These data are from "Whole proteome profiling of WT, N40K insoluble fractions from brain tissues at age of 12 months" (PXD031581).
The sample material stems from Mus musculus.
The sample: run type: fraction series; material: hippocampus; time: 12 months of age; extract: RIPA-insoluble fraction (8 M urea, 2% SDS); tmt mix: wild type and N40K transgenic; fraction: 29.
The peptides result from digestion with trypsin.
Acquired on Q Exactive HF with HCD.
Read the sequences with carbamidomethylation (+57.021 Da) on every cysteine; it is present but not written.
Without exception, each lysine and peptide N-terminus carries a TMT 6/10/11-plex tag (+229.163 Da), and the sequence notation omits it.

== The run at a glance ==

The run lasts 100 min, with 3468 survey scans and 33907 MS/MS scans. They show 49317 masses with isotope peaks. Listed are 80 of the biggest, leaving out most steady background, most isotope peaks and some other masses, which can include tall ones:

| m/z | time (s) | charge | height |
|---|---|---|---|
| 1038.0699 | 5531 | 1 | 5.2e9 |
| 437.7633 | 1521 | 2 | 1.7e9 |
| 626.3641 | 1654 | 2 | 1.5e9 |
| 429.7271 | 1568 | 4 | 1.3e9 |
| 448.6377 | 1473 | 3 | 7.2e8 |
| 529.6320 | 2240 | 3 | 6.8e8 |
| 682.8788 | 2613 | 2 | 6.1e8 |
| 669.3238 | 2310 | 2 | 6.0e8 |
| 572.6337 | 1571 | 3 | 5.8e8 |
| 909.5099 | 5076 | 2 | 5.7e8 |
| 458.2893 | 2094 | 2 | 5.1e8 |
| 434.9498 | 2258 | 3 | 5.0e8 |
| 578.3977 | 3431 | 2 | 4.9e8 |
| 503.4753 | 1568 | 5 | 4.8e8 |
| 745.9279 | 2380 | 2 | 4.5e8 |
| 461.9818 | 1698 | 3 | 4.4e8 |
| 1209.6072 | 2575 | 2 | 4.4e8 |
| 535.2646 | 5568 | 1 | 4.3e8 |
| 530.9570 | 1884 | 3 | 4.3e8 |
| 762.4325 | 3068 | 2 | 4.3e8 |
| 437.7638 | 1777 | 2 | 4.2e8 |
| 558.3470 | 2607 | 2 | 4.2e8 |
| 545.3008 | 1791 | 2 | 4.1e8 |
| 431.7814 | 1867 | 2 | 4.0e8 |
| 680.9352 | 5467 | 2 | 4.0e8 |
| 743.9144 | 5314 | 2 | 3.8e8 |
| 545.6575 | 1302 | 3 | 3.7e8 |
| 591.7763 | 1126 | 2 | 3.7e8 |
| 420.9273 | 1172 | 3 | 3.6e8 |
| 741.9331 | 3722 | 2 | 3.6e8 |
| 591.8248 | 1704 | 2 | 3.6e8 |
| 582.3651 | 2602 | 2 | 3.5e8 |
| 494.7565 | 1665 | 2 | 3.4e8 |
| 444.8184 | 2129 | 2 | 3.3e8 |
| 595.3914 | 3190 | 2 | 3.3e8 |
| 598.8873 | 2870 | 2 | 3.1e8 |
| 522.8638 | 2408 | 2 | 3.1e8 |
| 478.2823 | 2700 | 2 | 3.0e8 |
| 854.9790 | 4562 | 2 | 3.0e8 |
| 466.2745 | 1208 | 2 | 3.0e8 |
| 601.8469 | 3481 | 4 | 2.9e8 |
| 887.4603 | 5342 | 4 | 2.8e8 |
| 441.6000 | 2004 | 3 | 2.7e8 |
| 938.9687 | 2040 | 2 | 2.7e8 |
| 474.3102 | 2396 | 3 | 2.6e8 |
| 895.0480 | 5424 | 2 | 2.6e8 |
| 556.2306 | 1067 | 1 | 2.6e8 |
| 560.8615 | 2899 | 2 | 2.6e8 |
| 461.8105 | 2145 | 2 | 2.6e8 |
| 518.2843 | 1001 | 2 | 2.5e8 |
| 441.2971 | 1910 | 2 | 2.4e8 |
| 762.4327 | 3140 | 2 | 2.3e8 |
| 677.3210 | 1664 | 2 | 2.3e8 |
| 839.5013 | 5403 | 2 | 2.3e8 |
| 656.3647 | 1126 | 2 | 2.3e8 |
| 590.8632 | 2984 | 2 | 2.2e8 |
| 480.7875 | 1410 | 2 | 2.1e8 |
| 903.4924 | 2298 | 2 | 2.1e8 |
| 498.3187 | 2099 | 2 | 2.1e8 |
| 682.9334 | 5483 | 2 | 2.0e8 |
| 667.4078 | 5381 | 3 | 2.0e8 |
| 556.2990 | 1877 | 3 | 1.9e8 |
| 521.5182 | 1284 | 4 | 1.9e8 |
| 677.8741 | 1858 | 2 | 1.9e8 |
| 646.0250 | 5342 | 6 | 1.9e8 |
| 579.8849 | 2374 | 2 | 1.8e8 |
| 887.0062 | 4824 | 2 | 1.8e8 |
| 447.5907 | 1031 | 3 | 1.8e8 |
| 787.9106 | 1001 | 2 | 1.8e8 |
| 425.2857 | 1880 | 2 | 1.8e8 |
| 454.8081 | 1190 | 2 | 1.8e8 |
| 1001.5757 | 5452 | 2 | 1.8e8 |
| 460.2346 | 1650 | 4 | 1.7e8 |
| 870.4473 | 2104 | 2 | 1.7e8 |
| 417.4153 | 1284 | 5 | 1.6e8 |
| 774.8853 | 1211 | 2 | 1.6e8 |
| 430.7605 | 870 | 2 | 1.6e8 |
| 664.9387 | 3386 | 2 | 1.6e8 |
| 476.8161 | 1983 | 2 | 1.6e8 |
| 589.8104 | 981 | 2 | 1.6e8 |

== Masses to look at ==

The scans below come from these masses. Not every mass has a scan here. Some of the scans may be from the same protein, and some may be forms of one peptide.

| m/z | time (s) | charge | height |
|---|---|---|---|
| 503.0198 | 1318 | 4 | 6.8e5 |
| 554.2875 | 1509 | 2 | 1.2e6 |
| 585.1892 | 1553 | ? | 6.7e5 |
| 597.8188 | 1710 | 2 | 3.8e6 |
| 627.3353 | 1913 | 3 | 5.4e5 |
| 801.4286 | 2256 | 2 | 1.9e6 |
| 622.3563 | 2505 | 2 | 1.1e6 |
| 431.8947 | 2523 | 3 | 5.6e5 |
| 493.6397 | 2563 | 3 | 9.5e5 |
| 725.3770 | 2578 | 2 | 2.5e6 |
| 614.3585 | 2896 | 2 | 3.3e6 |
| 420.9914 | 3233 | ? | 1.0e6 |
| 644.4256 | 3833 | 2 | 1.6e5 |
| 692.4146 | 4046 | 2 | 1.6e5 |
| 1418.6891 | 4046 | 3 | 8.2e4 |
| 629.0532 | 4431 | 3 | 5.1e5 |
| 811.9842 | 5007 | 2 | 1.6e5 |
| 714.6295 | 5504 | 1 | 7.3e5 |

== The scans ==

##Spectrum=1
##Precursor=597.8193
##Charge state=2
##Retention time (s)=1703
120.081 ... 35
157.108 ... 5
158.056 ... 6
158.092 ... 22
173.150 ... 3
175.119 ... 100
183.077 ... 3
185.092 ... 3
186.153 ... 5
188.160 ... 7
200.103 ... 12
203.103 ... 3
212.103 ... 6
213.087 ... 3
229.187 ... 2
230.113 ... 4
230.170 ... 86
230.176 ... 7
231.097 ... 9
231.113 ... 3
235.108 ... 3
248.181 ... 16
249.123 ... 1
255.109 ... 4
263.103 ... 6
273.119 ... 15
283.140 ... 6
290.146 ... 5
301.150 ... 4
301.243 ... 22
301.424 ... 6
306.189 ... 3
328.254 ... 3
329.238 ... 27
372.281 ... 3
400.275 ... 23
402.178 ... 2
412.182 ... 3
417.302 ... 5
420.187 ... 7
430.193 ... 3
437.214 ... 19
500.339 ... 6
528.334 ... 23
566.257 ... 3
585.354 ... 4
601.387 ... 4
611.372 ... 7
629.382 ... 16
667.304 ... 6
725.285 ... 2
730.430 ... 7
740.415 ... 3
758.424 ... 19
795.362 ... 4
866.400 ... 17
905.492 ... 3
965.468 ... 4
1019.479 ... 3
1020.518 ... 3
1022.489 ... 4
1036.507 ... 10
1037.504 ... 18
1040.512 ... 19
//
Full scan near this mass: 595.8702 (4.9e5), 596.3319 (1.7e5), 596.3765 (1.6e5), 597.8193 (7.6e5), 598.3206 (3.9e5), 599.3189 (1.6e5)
What it could be:
* VAQTEFDR	very high, 99%
Source protein: Endophilin-B2 (Sh3glb2, Q8R3V5)
Matched peaks: 175.119 [y1], 290.146 [y2], 437.214 [y3], 566.257 [y4], 667.304 [y5], 795.362 [y6], 866.400 [y7], 329.238 [b1], 400.275 [b2], 528.334 [b3], 629.382 [b4], 758.424 [b5], 905.492 [b6], 1020.518 [b7], 157.108 [y1-H2O], 158.092 [y1-NH3], 273.119 [y2-NH3], 420.187 [y3-NH3], 611.372 [b4-H2O], 740.415 [b5-H2O], 301.243 [a1], 372.281 [a2], 500.339 [a3], 601.387 [a4], 730.430 [a5], 200.103 [AQ internal], 203.103 [TE-CO internal], 212.103 [QT-H2O internal], 213.087 [TE-H2O internal], 230.113 [QT internal], 231.097 [TE internal], 235.108 [FD-CO internal], 263.103 [FD internal], 283.140 [AQT-H2O internal], 301.150 [AQT internal], 430.193 [AQTE internal], 120.081 [immonium F], 230.170 [whole tag]

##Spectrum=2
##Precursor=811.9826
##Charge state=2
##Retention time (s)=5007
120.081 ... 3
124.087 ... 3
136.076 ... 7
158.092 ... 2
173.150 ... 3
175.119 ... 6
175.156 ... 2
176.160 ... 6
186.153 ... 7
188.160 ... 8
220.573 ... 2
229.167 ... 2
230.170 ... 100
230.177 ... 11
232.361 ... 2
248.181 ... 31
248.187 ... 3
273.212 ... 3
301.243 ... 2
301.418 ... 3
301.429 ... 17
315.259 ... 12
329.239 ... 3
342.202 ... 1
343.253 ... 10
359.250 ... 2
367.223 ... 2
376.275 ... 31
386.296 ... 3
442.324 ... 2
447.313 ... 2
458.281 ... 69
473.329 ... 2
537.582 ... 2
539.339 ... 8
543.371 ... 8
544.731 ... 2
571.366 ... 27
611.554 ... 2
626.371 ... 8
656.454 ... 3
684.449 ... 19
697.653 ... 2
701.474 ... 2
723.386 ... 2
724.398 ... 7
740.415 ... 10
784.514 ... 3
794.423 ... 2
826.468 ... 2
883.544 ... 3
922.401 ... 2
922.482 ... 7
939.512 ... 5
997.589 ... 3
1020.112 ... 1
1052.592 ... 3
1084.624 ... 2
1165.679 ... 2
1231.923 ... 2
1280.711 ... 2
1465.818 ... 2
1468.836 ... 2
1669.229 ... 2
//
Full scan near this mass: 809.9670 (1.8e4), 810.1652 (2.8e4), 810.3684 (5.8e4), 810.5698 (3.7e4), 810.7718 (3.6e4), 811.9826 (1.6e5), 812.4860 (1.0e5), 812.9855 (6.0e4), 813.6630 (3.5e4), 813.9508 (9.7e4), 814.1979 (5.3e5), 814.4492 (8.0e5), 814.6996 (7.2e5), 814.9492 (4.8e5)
What it could be:
* LDLLQANSYK	very high, 99%
Source protein: Nostrin (Nostrin, Q6WKZ7)
Matched peaks: 376.275 [y1], 539.339 [y2], 626.371 [y3], 740.415 [y4], 939.512 [y6], 1052.592 [y7], 1165.679 [y8], 1280.711 [y9], 343.253 [b1], 458.281 [b2], 571.366 [b3], 684.449 [b4], 883.544 [b6], 997.589 [b7], 1084.624 [b8], 359.250 [y1-NH3], 723.386 [y4-NH3], 794.423 [y5-NH3], 922.482 [y6-NH3], 315.259 [a1], 543.371 [a3], 656.454 [a4], 342.202 [DLL internal], 136.076 [immonium Y], 230.170 [whole tag]

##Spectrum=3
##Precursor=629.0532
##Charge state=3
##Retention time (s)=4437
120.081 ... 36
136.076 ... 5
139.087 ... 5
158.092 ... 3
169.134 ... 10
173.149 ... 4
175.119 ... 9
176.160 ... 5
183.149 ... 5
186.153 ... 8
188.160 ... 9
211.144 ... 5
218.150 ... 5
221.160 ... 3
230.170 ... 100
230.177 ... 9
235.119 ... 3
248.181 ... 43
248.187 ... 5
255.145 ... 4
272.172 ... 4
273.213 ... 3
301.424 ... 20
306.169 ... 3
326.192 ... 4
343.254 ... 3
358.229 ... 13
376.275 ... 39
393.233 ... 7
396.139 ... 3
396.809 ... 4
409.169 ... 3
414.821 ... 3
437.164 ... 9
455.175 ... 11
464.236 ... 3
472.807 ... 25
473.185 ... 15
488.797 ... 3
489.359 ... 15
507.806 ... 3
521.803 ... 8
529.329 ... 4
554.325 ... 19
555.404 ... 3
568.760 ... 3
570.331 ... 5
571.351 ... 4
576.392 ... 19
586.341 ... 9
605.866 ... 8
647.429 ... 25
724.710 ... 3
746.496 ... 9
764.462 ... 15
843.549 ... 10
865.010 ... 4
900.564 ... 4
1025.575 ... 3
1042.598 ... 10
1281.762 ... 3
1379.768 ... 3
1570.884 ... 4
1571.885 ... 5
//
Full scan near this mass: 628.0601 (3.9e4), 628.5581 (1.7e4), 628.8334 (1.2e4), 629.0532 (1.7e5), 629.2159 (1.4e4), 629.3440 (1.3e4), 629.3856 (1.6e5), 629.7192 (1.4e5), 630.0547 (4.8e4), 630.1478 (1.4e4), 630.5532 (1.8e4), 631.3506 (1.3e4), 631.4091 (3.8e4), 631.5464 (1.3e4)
What it could be:
* QGRPLFNPVASLK	very high, 99%
Source protein: Transcription termination factor 2, mitochondrial (Mterf2, Q8BKY8)
Matched peaks: 376.275 [y1], 489.359 [y2], 576.392 [y3], 647.429 [y4], 746.496 [y5], 843.549 [y6], 764.462 [y12++], 358.229 [b1], 571.351 [b3], 1042.598 [b7], 521.803 [b7++], 570.331 [b8++], 554.325 [b3-NH3], 326.192 [b4-NH3++], 1025.575 [b7-NH3], 1379.768 [b11-NH3], 120.081 [immonium F], 230.170 [whole tag]

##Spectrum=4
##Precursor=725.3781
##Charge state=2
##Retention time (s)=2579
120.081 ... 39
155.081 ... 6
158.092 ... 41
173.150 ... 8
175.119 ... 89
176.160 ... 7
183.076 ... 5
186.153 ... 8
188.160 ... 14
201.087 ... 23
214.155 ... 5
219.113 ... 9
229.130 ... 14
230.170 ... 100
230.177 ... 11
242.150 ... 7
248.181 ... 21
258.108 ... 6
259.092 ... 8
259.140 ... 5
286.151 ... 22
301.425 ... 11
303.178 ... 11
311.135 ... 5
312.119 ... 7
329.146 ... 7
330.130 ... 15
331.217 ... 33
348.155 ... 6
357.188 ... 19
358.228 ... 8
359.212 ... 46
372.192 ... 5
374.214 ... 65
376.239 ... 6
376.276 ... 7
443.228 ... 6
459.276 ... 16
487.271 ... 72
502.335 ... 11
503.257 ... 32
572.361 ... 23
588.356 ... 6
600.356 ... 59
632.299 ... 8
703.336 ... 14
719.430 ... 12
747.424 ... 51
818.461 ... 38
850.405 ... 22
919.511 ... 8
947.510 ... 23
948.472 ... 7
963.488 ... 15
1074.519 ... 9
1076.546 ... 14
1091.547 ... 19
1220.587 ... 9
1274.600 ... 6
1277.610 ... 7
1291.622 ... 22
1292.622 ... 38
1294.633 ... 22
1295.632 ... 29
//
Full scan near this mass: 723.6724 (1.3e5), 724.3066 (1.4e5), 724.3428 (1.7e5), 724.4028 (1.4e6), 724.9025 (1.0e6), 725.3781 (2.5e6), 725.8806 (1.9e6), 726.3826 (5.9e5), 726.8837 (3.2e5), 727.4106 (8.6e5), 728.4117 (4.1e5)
What it could be:
* EQLFAEEAGAR	very high, 99%
Source protein: von Willebrand factor A domain-containing protein 1 (Vwa1, Q8R2Z5)
Matched peaks: 175.119 [y1], 303.178 [y3], 374.214 [y4], 503.257 [y5], 632.299 [y6], 703.336 [y7], 850.405 [y8], 963.488 [y9], 1091.547 [y10], 359.212 [b1], 487.271 [b2], 600.356 [b3], 747.424 [b4], 818.461 [b5], 947.510 [b6], 1076.546 [b7], 158.092 [y1-NH3], 229.130 [y2-NH3], 286.151 [y3-NH3], 357.188 [y4-NH3], 1074.519 [y10-NH3], 331.217 [a1], 459.276 [a2], 572.361 [a3], 719.430 [a4], 919.511 [a6], 183.076 [AE-H2O internal], 201.087 [AE internal], 214.155 [QL-CO internal], 219.113 [FA internal], 242.150 [QL internal], 258.108 [EAG internal], 259.092 [EE internal], 312.119 [AEE-H2O internal], 329.146 [EAGA internal], 330.130 [AEE internal], 348.155 [FAE internal], 120.081 [immonium F], 230.170 [whole tag]

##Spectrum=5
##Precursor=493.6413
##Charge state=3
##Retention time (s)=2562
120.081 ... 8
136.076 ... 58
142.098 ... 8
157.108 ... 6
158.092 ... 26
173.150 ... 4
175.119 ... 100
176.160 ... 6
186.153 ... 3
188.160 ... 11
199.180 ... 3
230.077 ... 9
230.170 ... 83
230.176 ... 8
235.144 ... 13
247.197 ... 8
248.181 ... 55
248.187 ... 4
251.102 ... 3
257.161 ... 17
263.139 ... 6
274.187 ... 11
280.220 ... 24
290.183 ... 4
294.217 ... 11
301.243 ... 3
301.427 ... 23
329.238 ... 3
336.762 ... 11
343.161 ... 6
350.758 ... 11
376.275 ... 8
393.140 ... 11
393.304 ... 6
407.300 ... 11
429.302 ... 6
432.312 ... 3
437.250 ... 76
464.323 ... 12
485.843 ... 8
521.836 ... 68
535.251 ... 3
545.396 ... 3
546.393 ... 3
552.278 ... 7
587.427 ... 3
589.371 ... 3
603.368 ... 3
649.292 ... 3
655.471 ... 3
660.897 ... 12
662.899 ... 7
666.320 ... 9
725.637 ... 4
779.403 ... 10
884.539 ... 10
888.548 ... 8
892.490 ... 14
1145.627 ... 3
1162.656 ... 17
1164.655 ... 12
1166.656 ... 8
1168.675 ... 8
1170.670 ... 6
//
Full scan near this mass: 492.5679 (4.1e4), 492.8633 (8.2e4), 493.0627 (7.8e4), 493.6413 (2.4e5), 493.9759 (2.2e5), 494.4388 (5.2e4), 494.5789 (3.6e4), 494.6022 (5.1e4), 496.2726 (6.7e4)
What it could be:
* KLINDYVR	very high, 99%
Source protein: Serine protease inhibitor A3A (Serpina3a, Q6P4P1) (or a close relative)
Matched peaks: 175.119 [y1], 274.187 [y2], 437.250 [y3], 552.278 [y4], 666.320 [y5], 779.403 [y6], 892.490 [y7], 587.427 [b1], 294.217 [b1++], 350.758 [b2++], 407.300 [b3++], 464.323 [b4++], 521.836 [b5++], 603.368 [b6++], 157.108 [y1-H2O], 158.092 [y1-NH3], 257.161 [y2-NH3], 535.251 [y4-NH3], 649.292 [y5-NH3], 230.077 [ND internal], 235.144 [YV-CO internal], 263.139 [YV internal], 343.161 [IND internal], 393.140 [NDY internal], 136.076 [immonium Y], 230.170 [whole tag]

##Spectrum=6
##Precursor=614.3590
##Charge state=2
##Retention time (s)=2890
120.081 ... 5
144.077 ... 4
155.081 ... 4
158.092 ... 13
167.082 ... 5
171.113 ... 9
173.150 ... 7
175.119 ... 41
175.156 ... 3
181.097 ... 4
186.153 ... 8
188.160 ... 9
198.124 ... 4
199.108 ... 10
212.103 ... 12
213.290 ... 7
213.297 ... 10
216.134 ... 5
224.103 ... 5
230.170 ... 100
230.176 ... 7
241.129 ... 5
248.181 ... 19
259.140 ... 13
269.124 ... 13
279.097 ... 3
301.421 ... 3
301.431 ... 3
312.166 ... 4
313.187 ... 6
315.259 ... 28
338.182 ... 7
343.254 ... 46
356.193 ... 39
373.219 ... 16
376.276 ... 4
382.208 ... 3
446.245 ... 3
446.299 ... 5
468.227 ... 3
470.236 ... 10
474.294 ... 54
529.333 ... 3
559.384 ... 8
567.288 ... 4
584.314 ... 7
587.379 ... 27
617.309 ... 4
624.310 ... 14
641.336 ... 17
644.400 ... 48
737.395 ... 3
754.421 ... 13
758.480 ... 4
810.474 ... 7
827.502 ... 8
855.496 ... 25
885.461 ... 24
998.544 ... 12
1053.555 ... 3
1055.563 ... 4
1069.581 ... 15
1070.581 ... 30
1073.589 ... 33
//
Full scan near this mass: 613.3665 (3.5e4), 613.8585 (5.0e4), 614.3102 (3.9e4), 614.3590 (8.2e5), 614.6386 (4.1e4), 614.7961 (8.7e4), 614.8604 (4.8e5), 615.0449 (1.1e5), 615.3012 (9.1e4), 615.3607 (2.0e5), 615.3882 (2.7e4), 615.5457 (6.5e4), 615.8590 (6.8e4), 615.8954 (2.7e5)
What it could be:
* LMLGPNPTR	very high, 99%
Source protein: RIKEN cDNA 2410002F23 gene (2410002F23Rik, Q3TE80)
Matched peaks: 175.119 [y1], 373.219 [y3], 584.314 [y5], 641.336 [y6], 754.421 [y7], 885.461 [y8], 343.254 [b1], 474.294 [b2], 587.379 [b3], 644.400 [b4], 855.496 [b6], 158.092 [y1-NH3], 259.140 [y2-NH3], 356.193 [y3-NH3], 470.236 [y4-NH3], 567.288 [y5-NH3], 624.310 [y6-NH3], 312.166 [y6-H2O++], 737.395 [y7-NH3], 315.259 [a1], 446.299 [a2], 559.384 [a3], 827.502 [a6], 155.081 [GP internal], 171.113 [LG internal], 181.097 [PT-H2O internal], 199.108 [PT internal], 212.103 [PN internal], 269.124 [GPN internal], 382.208 [LGPN internal], 230.170 [whole tag]

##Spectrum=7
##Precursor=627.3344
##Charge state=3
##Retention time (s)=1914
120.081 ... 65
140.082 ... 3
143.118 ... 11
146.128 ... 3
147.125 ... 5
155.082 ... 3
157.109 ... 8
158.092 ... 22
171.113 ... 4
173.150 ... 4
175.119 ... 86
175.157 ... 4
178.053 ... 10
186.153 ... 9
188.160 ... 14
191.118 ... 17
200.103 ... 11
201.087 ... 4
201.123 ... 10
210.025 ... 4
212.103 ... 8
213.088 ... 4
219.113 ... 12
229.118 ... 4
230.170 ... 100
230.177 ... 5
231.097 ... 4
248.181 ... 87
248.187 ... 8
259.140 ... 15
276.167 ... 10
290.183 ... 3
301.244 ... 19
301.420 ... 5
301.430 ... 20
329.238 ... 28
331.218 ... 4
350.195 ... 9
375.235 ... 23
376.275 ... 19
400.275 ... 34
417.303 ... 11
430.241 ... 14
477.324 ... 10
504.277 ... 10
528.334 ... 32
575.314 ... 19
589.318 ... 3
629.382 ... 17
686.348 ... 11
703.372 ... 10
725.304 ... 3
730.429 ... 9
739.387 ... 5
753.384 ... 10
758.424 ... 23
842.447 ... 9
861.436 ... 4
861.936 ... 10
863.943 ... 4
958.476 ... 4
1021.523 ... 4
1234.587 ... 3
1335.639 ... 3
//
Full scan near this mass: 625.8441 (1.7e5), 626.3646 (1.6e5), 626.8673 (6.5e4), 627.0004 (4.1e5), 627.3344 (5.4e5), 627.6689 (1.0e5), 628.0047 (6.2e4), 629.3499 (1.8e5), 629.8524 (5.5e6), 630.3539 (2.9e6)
What it could be:
* VAQTEFDRQAEVTR selected as M+1	very high, 99%
Source protein: Endophilin-B2 (Sh3glb2, Q8R3V5)
Matched peaks: 175.119 [y1], 276.167 [y2], 375.235 [y3], 504.277 [y4], 575.314 [y5], 703.372 [y6], 430.241 [y7++], 329.238 [b1], 400.275 [b2], 528.334 [b3], 629.382 [b4], 758.424 [b5], 157.109 [y1-H2O], 158.092 [y1-NH3], 259.140 [y2-NH3], 686.348 [y6-NH3], 842.447 [y7-NH3], 301.244 [a1], 730.429 [a5], 200.103 [AQ internal], 201.087 [AE internal], 201.123 [VT internal], 213.088 [TE-H2O internal], 229.118 [EV internal], 231.097 [TE internal], 120.081 [immonium F], 230.170 [whole tag]

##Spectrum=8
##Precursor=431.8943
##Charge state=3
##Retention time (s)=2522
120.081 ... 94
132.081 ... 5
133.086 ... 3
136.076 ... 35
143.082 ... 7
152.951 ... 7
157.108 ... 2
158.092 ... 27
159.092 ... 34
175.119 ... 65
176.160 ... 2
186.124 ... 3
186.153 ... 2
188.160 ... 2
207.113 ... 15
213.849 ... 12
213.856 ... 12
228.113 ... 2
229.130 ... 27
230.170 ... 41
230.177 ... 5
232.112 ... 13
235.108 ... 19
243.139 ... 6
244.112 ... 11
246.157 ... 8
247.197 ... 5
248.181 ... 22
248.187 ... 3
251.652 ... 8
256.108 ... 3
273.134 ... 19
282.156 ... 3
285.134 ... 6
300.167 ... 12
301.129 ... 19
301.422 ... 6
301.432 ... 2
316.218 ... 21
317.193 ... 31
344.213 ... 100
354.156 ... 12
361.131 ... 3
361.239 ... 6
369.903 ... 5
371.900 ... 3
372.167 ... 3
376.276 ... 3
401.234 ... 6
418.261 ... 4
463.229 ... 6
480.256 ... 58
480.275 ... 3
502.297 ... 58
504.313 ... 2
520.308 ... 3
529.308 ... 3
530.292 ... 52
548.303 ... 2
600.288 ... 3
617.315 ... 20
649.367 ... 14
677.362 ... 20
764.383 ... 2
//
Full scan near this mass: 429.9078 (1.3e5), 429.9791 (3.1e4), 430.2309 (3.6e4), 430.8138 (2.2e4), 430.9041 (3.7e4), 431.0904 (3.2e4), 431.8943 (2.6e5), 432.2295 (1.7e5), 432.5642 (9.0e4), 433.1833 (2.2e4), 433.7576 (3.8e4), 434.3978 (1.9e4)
What it could be:
* NWFHYAAR	very high, 99%
Source protein: Nonsense-mediated mRNA decay factor SMG9 (Smg9, Q9DB90)
Matched peaks: 175.119 [y1], 246.157 [y2], 317.193 [y3], 480.256 [y4], 617.315 [y5], 764.383 [y6], 344.213 [b1], 530.292 [b2], 677.362 [b3], 157.108 [y1-H2O], 158.092 [y1-NH3], 229.130 [y2-NH3], 300.167 [y3-NH3], 463.229 [y4-NH3], 600.288 [y5-NH3], 316.218 [a1], 502.297 [a2], 649.367 [a3], 143.082 [AA internal], 207.113 [YA-CO internal], 235.108 [YA internal], 273.134 [HY-CO internal], 285.134 [FH internal], 301.129 [HY internal], 372.167 [HYA internal], 120.081 [immonium F], 136.076 [immonium Y], 159.092 [immonium W], 230.170 [whole tag]

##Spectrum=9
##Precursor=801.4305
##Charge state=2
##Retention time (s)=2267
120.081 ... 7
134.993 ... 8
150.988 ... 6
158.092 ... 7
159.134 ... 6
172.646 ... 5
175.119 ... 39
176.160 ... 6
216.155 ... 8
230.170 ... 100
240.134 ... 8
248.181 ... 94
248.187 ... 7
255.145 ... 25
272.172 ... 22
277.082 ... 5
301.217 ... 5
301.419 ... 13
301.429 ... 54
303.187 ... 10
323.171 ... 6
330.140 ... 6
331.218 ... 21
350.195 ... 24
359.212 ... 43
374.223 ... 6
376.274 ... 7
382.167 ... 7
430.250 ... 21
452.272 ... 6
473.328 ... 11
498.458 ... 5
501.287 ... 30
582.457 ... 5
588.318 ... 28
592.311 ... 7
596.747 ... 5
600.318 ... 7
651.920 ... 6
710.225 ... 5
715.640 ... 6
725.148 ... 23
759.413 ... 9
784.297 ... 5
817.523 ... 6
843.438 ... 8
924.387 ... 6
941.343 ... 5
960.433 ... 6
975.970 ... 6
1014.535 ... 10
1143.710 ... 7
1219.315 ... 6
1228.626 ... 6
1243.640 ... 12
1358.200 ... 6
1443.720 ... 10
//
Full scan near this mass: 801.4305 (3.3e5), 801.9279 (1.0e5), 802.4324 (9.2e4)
What it could be:
* EAASPGTPAATFPR	very high, 99%
Source protein: APC membrane recruitment protein 3 (Amer3, Q6NS69)
Matched peaks: 175.119 [y1], 272.172 [y2], 759.413 [y7], 1014.535 [y10], 1243.640 [y13], 359.212 [b1], 430.250 [b2], 501.287 [b3], 588.318 [b4], 843.438 [b7], 158.092 [y1-NH3], 255.145 [y2-NH3], 331.218 [a1], 240.134 [PAA internal], 120.081 [immonium F], 230.170 [whole tag]

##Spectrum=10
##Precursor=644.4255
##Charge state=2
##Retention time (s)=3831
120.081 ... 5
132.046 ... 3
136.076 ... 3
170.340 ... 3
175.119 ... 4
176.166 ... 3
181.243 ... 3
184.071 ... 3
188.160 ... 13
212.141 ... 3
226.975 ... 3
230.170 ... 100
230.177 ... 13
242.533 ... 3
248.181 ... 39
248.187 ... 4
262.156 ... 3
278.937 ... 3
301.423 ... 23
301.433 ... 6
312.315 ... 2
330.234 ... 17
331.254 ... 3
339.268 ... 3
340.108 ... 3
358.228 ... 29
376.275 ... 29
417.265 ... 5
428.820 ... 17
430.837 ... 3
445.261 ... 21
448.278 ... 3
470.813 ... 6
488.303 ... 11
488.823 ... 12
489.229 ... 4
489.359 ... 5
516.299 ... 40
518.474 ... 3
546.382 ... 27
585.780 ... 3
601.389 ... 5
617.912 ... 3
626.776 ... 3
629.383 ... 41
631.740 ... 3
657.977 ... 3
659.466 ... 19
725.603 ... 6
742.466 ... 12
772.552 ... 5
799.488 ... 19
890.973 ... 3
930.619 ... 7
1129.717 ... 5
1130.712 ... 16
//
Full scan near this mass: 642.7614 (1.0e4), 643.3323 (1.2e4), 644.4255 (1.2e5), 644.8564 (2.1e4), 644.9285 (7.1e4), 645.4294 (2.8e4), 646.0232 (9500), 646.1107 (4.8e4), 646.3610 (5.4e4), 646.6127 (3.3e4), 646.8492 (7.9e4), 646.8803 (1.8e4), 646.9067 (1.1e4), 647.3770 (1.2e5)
What it could be:
* QSALLGLK	very high, 99%
Source protein: Testis-expressed protein 10 (Tex10, Q3URQ0)
Matched peaks: 376.275 [y1], 489.359 [y2], 546.382 [y3], 659.466 [y4], 330.234 [y4++], 772.552 [y5], 930.619 [y7], 358.228 [b1], 445.261 [b2], 516.299 [b3], 629.383 [b4], 742.466 [b5], 799.488 [b6], 417.265 [a2], 488.303 [a3], 601.389 [a4], 230.170 [whole tag]

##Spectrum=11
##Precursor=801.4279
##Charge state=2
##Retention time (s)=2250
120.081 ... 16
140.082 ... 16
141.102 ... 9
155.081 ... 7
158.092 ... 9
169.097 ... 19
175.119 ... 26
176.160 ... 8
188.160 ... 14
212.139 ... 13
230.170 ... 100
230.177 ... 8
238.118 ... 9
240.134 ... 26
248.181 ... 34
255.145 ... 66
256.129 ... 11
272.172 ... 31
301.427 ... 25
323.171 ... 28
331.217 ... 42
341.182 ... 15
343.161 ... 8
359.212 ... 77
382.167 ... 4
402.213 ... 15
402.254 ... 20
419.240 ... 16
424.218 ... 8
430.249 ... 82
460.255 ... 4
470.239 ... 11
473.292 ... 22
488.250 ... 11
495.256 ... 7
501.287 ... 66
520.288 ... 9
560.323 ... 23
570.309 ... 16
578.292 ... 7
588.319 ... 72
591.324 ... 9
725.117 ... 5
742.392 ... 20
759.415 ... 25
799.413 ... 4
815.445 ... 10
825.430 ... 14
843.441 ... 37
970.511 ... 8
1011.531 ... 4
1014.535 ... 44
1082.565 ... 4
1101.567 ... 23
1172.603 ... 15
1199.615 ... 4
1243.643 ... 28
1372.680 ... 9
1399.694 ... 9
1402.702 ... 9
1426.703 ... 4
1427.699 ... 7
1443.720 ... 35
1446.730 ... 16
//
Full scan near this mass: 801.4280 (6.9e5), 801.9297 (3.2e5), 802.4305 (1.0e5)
Same precursor as scan 9 and at about the same time. Recurring here: that scan's b3, b4, b7, y1, y2, y7, y10 and y13.
What it could be:
* EAASPGTPAATFPR	very high, 99%
Source protein: APC membrane recruitment protein 3 (Amer3, Q6NS69)
Matched peaks: 175.119 [y1], 272.172 [y2], 419.240 [y3], 520.288 [y4], 591.324 [y5], 759.415 [y7], 1014.535 [y10], 1101.567 [y11], 1172.603 [y12], 1243.643 [y13], 359.212 [b1], 430.249 [b2], 501.287 [b3], 588.319 [b4], 742.392 [b6], 843.441 [b7], 1011.531 [b9], 1082.565 [b10], 158.092 [y1-NH3], 255.145 [y2-NH3], 402.213 [y3-NH3], 578.292 [y12-NH3++], 570.309 [b4-H2O], 825.430 [b7-H2O], 331.217 [a1], 402.254 [a2], 473.292 [a3], 560.323 [a4], 815.445 [a7], 141.102 [PA-CO internal], 155.081 [PG internal], 169.097 [PA internal], 238.118 [ASP-H2O internal], 240.134 [PAA internal], 256.129 [ASP internal], 341.182 [TPAA internal], 343.161 [SPGT internal], 424.218 [PGTPA internal], 488.250 [PAATF internal], 495.256 [PGTPAA internal], 120.081 [immonium F], 230.170 [whole tag]

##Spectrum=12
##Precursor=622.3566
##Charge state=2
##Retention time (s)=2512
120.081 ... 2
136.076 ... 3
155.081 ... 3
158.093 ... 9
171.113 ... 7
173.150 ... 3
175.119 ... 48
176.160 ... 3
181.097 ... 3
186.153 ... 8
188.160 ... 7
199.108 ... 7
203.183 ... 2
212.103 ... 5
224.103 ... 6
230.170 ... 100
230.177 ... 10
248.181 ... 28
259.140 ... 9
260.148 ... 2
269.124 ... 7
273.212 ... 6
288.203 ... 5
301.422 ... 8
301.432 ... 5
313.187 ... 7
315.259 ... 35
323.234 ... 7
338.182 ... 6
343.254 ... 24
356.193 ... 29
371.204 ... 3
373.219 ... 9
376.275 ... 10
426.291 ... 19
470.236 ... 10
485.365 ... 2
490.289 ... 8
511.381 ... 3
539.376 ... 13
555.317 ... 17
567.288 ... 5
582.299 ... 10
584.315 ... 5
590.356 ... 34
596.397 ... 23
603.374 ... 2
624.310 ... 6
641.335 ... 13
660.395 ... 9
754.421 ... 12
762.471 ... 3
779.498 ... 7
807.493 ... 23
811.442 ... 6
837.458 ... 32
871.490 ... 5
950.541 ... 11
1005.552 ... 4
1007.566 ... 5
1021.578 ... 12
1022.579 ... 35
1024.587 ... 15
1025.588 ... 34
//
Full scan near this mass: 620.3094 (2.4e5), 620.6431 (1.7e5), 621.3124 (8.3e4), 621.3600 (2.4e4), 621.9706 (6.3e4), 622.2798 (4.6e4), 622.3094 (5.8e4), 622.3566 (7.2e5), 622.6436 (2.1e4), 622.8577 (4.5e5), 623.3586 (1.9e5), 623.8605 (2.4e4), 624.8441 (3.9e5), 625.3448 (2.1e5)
Relative to scan 6, the neutral mass is about 16.00 Da heavier. Recurring here: scan 6's b1, y1, y3, y5, y6 and y7. Shifted by that mass: that scan's b2 to 490.289, b3 to 603.374, b4 to 660.395, b6 to 871.490.
What it could be:
* LM[Oxidation]LGPNPTR	very high, 99%
Source protein: RIKEN cDNA 2410002F23 gene (2410002F23Rik, Q3TE80)
Matched peaks: 175.119 [y1], 373.219 [y3], 584.315 [y5], 641.335 [y6], 754.421 [y7], 343.254 [b1], 490.289 [b2], 603.374 [b3], 660.395 [b4], 871.490 [b6], 158.093 [y1-NH3], 259.140 [y2-NH3], 356.193 [y3-NH3], 470.236 [y4-NH3], 567.288 [y5-NH3], 624.310 [y6-NH3], 837.458 [y8-CH4SO], 426.291 [b2-CH4SO], 539.376 [b3-CH4SO], 596.397 [b4-CH4SO], 807.493 [b6-CH4SO], 950.541 [b7-H2O], 315.259 [a1], 590.356 [p-CH4SO++], 269.124 [GPN internal], 230.170 [whole tag]

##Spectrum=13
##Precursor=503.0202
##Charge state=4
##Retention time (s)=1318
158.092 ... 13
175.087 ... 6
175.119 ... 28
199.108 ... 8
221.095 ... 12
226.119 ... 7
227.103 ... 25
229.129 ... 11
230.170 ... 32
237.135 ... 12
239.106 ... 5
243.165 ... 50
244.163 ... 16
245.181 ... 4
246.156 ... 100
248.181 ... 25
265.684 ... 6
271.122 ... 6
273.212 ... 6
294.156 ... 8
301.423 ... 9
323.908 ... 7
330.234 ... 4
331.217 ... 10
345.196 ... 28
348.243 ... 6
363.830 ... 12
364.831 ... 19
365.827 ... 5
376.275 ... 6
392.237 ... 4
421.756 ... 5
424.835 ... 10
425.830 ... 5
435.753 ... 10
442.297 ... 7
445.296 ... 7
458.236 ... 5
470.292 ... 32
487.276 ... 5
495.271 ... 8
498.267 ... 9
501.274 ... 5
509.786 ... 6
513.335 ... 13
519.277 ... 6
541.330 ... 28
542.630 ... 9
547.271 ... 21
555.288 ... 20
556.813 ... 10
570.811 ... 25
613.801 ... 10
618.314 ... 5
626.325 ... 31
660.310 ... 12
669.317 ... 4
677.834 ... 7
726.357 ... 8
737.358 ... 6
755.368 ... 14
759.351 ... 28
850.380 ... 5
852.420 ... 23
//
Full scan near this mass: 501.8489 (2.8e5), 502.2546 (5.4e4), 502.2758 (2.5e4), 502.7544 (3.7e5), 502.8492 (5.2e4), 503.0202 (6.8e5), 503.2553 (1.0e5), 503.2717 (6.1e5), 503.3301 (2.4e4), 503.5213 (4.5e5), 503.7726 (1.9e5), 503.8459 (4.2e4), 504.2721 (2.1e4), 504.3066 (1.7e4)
What it could be:
* TRAPQSMRPEAGPREP	very high, 99%
Source protein: von Willebrand factor A domain-containing protein 1 (Vwa1, Q8R2Z5)
Matched peaks: 498.267 [y4], 555.288 [y5], 626.325 [y6], 755.368 [y7], 852.420 [y8], 613.801 [y11++], 677.834 [y12++], 726.357 [y13++], 331.217 [b1], 244.163 [b2++], 392.237 [b5++], 435.753 [b6++], 501.274 [b7++], 227.103 [y2-H2O], 737.358 [y7-H2O], 669.317 [y12-NH3++], 470.292 [b2-NH3], 541.330 [b3-NH3], 570.811 [b8-NH3++], 226.119 [AGP internal], 230.170 [whole tag]

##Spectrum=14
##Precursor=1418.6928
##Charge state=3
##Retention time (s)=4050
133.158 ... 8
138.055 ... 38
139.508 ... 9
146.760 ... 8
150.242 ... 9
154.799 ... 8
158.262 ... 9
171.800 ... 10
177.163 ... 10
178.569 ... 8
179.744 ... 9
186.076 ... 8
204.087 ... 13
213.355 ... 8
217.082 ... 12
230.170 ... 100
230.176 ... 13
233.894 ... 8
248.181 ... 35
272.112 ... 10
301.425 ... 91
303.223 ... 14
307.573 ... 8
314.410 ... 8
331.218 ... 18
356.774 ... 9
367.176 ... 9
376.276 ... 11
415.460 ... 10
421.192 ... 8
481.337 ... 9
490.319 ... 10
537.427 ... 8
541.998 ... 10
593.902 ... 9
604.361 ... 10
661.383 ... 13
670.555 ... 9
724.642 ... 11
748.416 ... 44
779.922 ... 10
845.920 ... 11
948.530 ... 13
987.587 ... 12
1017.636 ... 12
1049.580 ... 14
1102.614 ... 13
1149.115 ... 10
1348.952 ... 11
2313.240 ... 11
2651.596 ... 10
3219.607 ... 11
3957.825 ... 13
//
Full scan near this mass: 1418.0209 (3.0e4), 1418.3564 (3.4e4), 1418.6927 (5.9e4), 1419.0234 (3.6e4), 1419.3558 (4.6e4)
What it could be:
* TPSKDDSLEEGTQDFSEGQSSSEATMTSISGNNK selected as M+2	high, 85%
* none of these	very low, 15%
Source protein: APC membrane recruitment protein 3 (Amer3, Q6NS69)
Matched peaks: 376.276 [y1], 490.319 [y2], 604.361 [y3], 661.383 [y4], 748.416 [y5], 948.530 [y7], 1049.580 [y8], 331.218 [b1], 987.587 [b5], 1102.614 [b6], 303.223 [a1], 230.170 [whole tag]

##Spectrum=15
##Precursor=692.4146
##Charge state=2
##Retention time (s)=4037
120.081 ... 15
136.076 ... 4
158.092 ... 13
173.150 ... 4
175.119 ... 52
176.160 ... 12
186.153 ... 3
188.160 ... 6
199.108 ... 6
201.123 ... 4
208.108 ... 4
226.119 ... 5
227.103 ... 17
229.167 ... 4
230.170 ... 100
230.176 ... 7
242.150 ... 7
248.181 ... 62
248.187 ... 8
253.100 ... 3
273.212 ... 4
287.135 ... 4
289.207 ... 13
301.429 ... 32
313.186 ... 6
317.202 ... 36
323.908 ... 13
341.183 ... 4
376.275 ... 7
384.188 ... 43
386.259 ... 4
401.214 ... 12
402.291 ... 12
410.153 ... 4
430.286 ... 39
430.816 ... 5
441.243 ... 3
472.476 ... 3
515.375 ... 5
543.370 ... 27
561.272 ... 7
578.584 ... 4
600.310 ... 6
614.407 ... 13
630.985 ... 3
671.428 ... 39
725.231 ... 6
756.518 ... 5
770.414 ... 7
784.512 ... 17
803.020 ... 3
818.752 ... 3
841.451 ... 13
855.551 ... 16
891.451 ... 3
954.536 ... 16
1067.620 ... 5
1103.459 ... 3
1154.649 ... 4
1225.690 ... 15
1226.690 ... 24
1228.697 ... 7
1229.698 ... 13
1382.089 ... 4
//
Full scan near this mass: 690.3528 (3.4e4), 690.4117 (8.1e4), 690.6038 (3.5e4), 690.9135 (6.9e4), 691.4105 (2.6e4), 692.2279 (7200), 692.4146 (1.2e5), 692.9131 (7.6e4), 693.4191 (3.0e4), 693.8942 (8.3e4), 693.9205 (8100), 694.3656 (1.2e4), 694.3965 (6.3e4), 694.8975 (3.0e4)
What it could be:
* SLLAGLAQPER	very high, 99%
Source protein: LON peptidase N-terminal domain and ring finger 2 (Lonrf2, F6ZE64)
Matched peaks: 175.119 [y1], 401.214 [y3], 600.310 [y5], 770.414 [y7], 841.451 [y8], 954.536 [y9], 1067.620 [y10], 317.202 [b1], 430.286 [b2], 543.370 [b3], 614.407 [b4], 671.428 [b5], 784.512 [b6], 855.551 [b7], 158.092 [y1-NH3], 287.135 [y2-NH3], 384.188 [y3-NH3], 289.207 [a1], 402.291 [a2], 515.375 [a3], 756.518 [a6], 199.108 [PE-CO internal], 226.119 [QP internal], 227.103 [PE internal], 242.150 [LAG internal], 313.186 [LAQ internal], 230.170 [whole tag]

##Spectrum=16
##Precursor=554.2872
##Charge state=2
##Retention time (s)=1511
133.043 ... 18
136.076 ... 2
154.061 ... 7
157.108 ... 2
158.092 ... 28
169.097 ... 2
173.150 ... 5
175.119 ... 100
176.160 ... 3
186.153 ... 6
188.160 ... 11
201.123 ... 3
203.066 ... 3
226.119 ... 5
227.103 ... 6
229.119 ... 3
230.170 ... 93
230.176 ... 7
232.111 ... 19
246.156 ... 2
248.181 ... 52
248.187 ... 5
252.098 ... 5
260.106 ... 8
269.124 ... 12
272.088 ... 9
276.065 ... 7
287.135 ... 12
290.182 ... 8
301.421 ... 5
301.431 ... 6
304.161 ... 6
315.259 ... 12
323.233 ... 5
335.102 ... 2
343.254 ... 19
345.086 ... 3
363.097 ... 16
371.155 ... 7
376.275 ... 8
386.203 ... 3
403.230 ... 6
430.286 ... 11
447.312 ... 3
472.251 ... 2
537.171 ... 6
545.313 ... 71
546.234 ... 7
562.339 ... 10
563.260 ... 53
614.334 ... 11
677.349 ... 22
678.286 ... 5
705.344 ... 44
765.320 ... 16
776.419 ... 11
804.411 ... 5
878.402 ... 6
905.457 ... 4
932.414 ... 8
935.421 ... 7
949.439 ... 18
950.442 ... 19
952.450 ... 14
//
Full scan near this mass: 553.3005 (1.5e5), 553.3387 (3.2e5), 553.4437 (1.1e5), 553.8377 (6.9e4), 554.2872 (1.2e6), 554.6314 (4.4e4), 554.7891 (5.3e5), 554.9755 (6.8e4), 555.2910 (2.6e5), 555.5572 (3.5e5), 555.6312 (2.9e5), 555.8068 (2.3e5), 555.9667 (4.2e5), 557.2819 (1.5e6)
What it could be:
* LSDCVER	very high, 99%
Source protein: Kelch-like 5 (Klhl5, Q6PFE1)
Matched peaks: 175.119 [y1], 304.161 [y2], 403.230 [y3], 563.260 [y4], 678.286 [y5], 765.320 [y6], 343.254 [b1], 430.286 [b2], 545.313 [b3], 705.344 [b4], 804.411 [b5], 157.108 [y1-H2O], 158.092 [y1-NH3], 287.135 [y2-NH3], 386.203 [y3-NH3], 546.234 [y4-NH3], 315.259 [a1], 677.349 [a4], 776.419 [a5], 201.123 [VE-CO internal], 203.066 [SD internal], 229.119 [VE internal], 232.111 [CV-CO internal], 260.106 [CV internal], 276.065 [DC internal], 345.086 [SDC-H2O internal], 363.097 [SDC internal], 133.043 [immonium C(cam)], 230.170 [whole tag]

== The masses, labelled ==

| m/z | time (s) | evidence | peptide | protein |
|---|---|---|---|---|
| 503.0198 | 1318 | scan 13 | TRAPQSMRPEAGPREP | Vwa1 |
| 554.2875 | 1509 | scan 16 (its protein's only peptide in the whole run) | LSDCVER | Klhl5 (rests on one peptide) |
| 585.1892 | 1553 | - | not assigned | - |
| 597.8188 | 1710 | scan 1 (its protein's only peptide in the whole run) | VAQTEFDR | Sh3glb2 (rests on one peptide) |
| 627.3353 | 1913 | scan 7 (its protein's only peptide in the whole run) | VAQTEFDRQAEVTR selected as M+1 | Sh3glb2 (rests on one peptide) |
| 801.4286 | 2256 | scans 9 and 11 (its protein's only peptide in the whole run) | EAASPGTPAATFPR | Amer3 (rests on one peptide) |
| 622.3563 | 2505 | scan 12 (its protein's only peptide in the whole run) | LM[Oxidation]LGPNPTR | RIKEN cDNA 2410002F23 gene (Q3TE80) (rests on one peptide) |
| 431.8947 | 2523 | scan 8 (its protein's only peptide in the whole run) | NWFHYAAR | Smg9 (rests on one peptide) |
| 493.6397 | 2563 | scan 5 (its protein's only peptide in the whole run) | KLINDYVR | Serpina3a (or a close relative) (rests on one peptide) |
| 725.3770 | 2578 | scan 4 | EQLFAEEAGAR | Vwa1 |
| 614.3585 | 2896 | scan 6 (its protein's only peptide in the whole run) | LMLGPNPTR | RIKEN cDNA 2410002F23 gene (Q3TE80) (rests on one peptide) |
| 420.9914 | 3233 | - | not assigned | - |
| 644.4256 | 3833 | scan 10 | QSALLGLK | Tex10 |
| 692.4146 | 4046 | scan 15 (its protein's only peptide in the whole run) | SLLAGLAQPER | Lonrf2 (rests on one peptide) |
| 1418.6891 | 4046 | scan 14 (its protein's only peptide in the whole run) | TPSKDDSLEEGTQDFSEGQSSSEATMTSISGNNK selected as M+2 | Amer3 (rests on one peptide) |
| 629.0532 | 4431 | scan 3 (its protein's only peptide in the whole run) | QGRPLFNPVASLK | Mterf2 (rests on one peptide) |
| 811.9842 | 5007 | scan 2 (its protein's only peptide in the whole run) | LDLLQANSYK | Nostrin (rests on one peptide) |
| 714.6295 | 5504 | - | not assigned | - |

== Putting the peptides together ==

- Scans 1 and 7: 2 peptides of Endophilin-B2 (Sh3glb2, Q8R3V5). These scans cover residues 223-236 of its 400 residues.
- Scans 4 and 13: 2 peptides of von Willebrand factor A domain-containing protein 1 (Vwa1, Q8R2Z5). These scans cover residues 122-132 and 400-415 of its 415 residues.
- Scans 9, 11 and 14: 2 peptides of APC membrane recruitment protein 3 (Amer3, Q6NS69). These scans cover residues 393-406 and 590-623 of its 780 residues.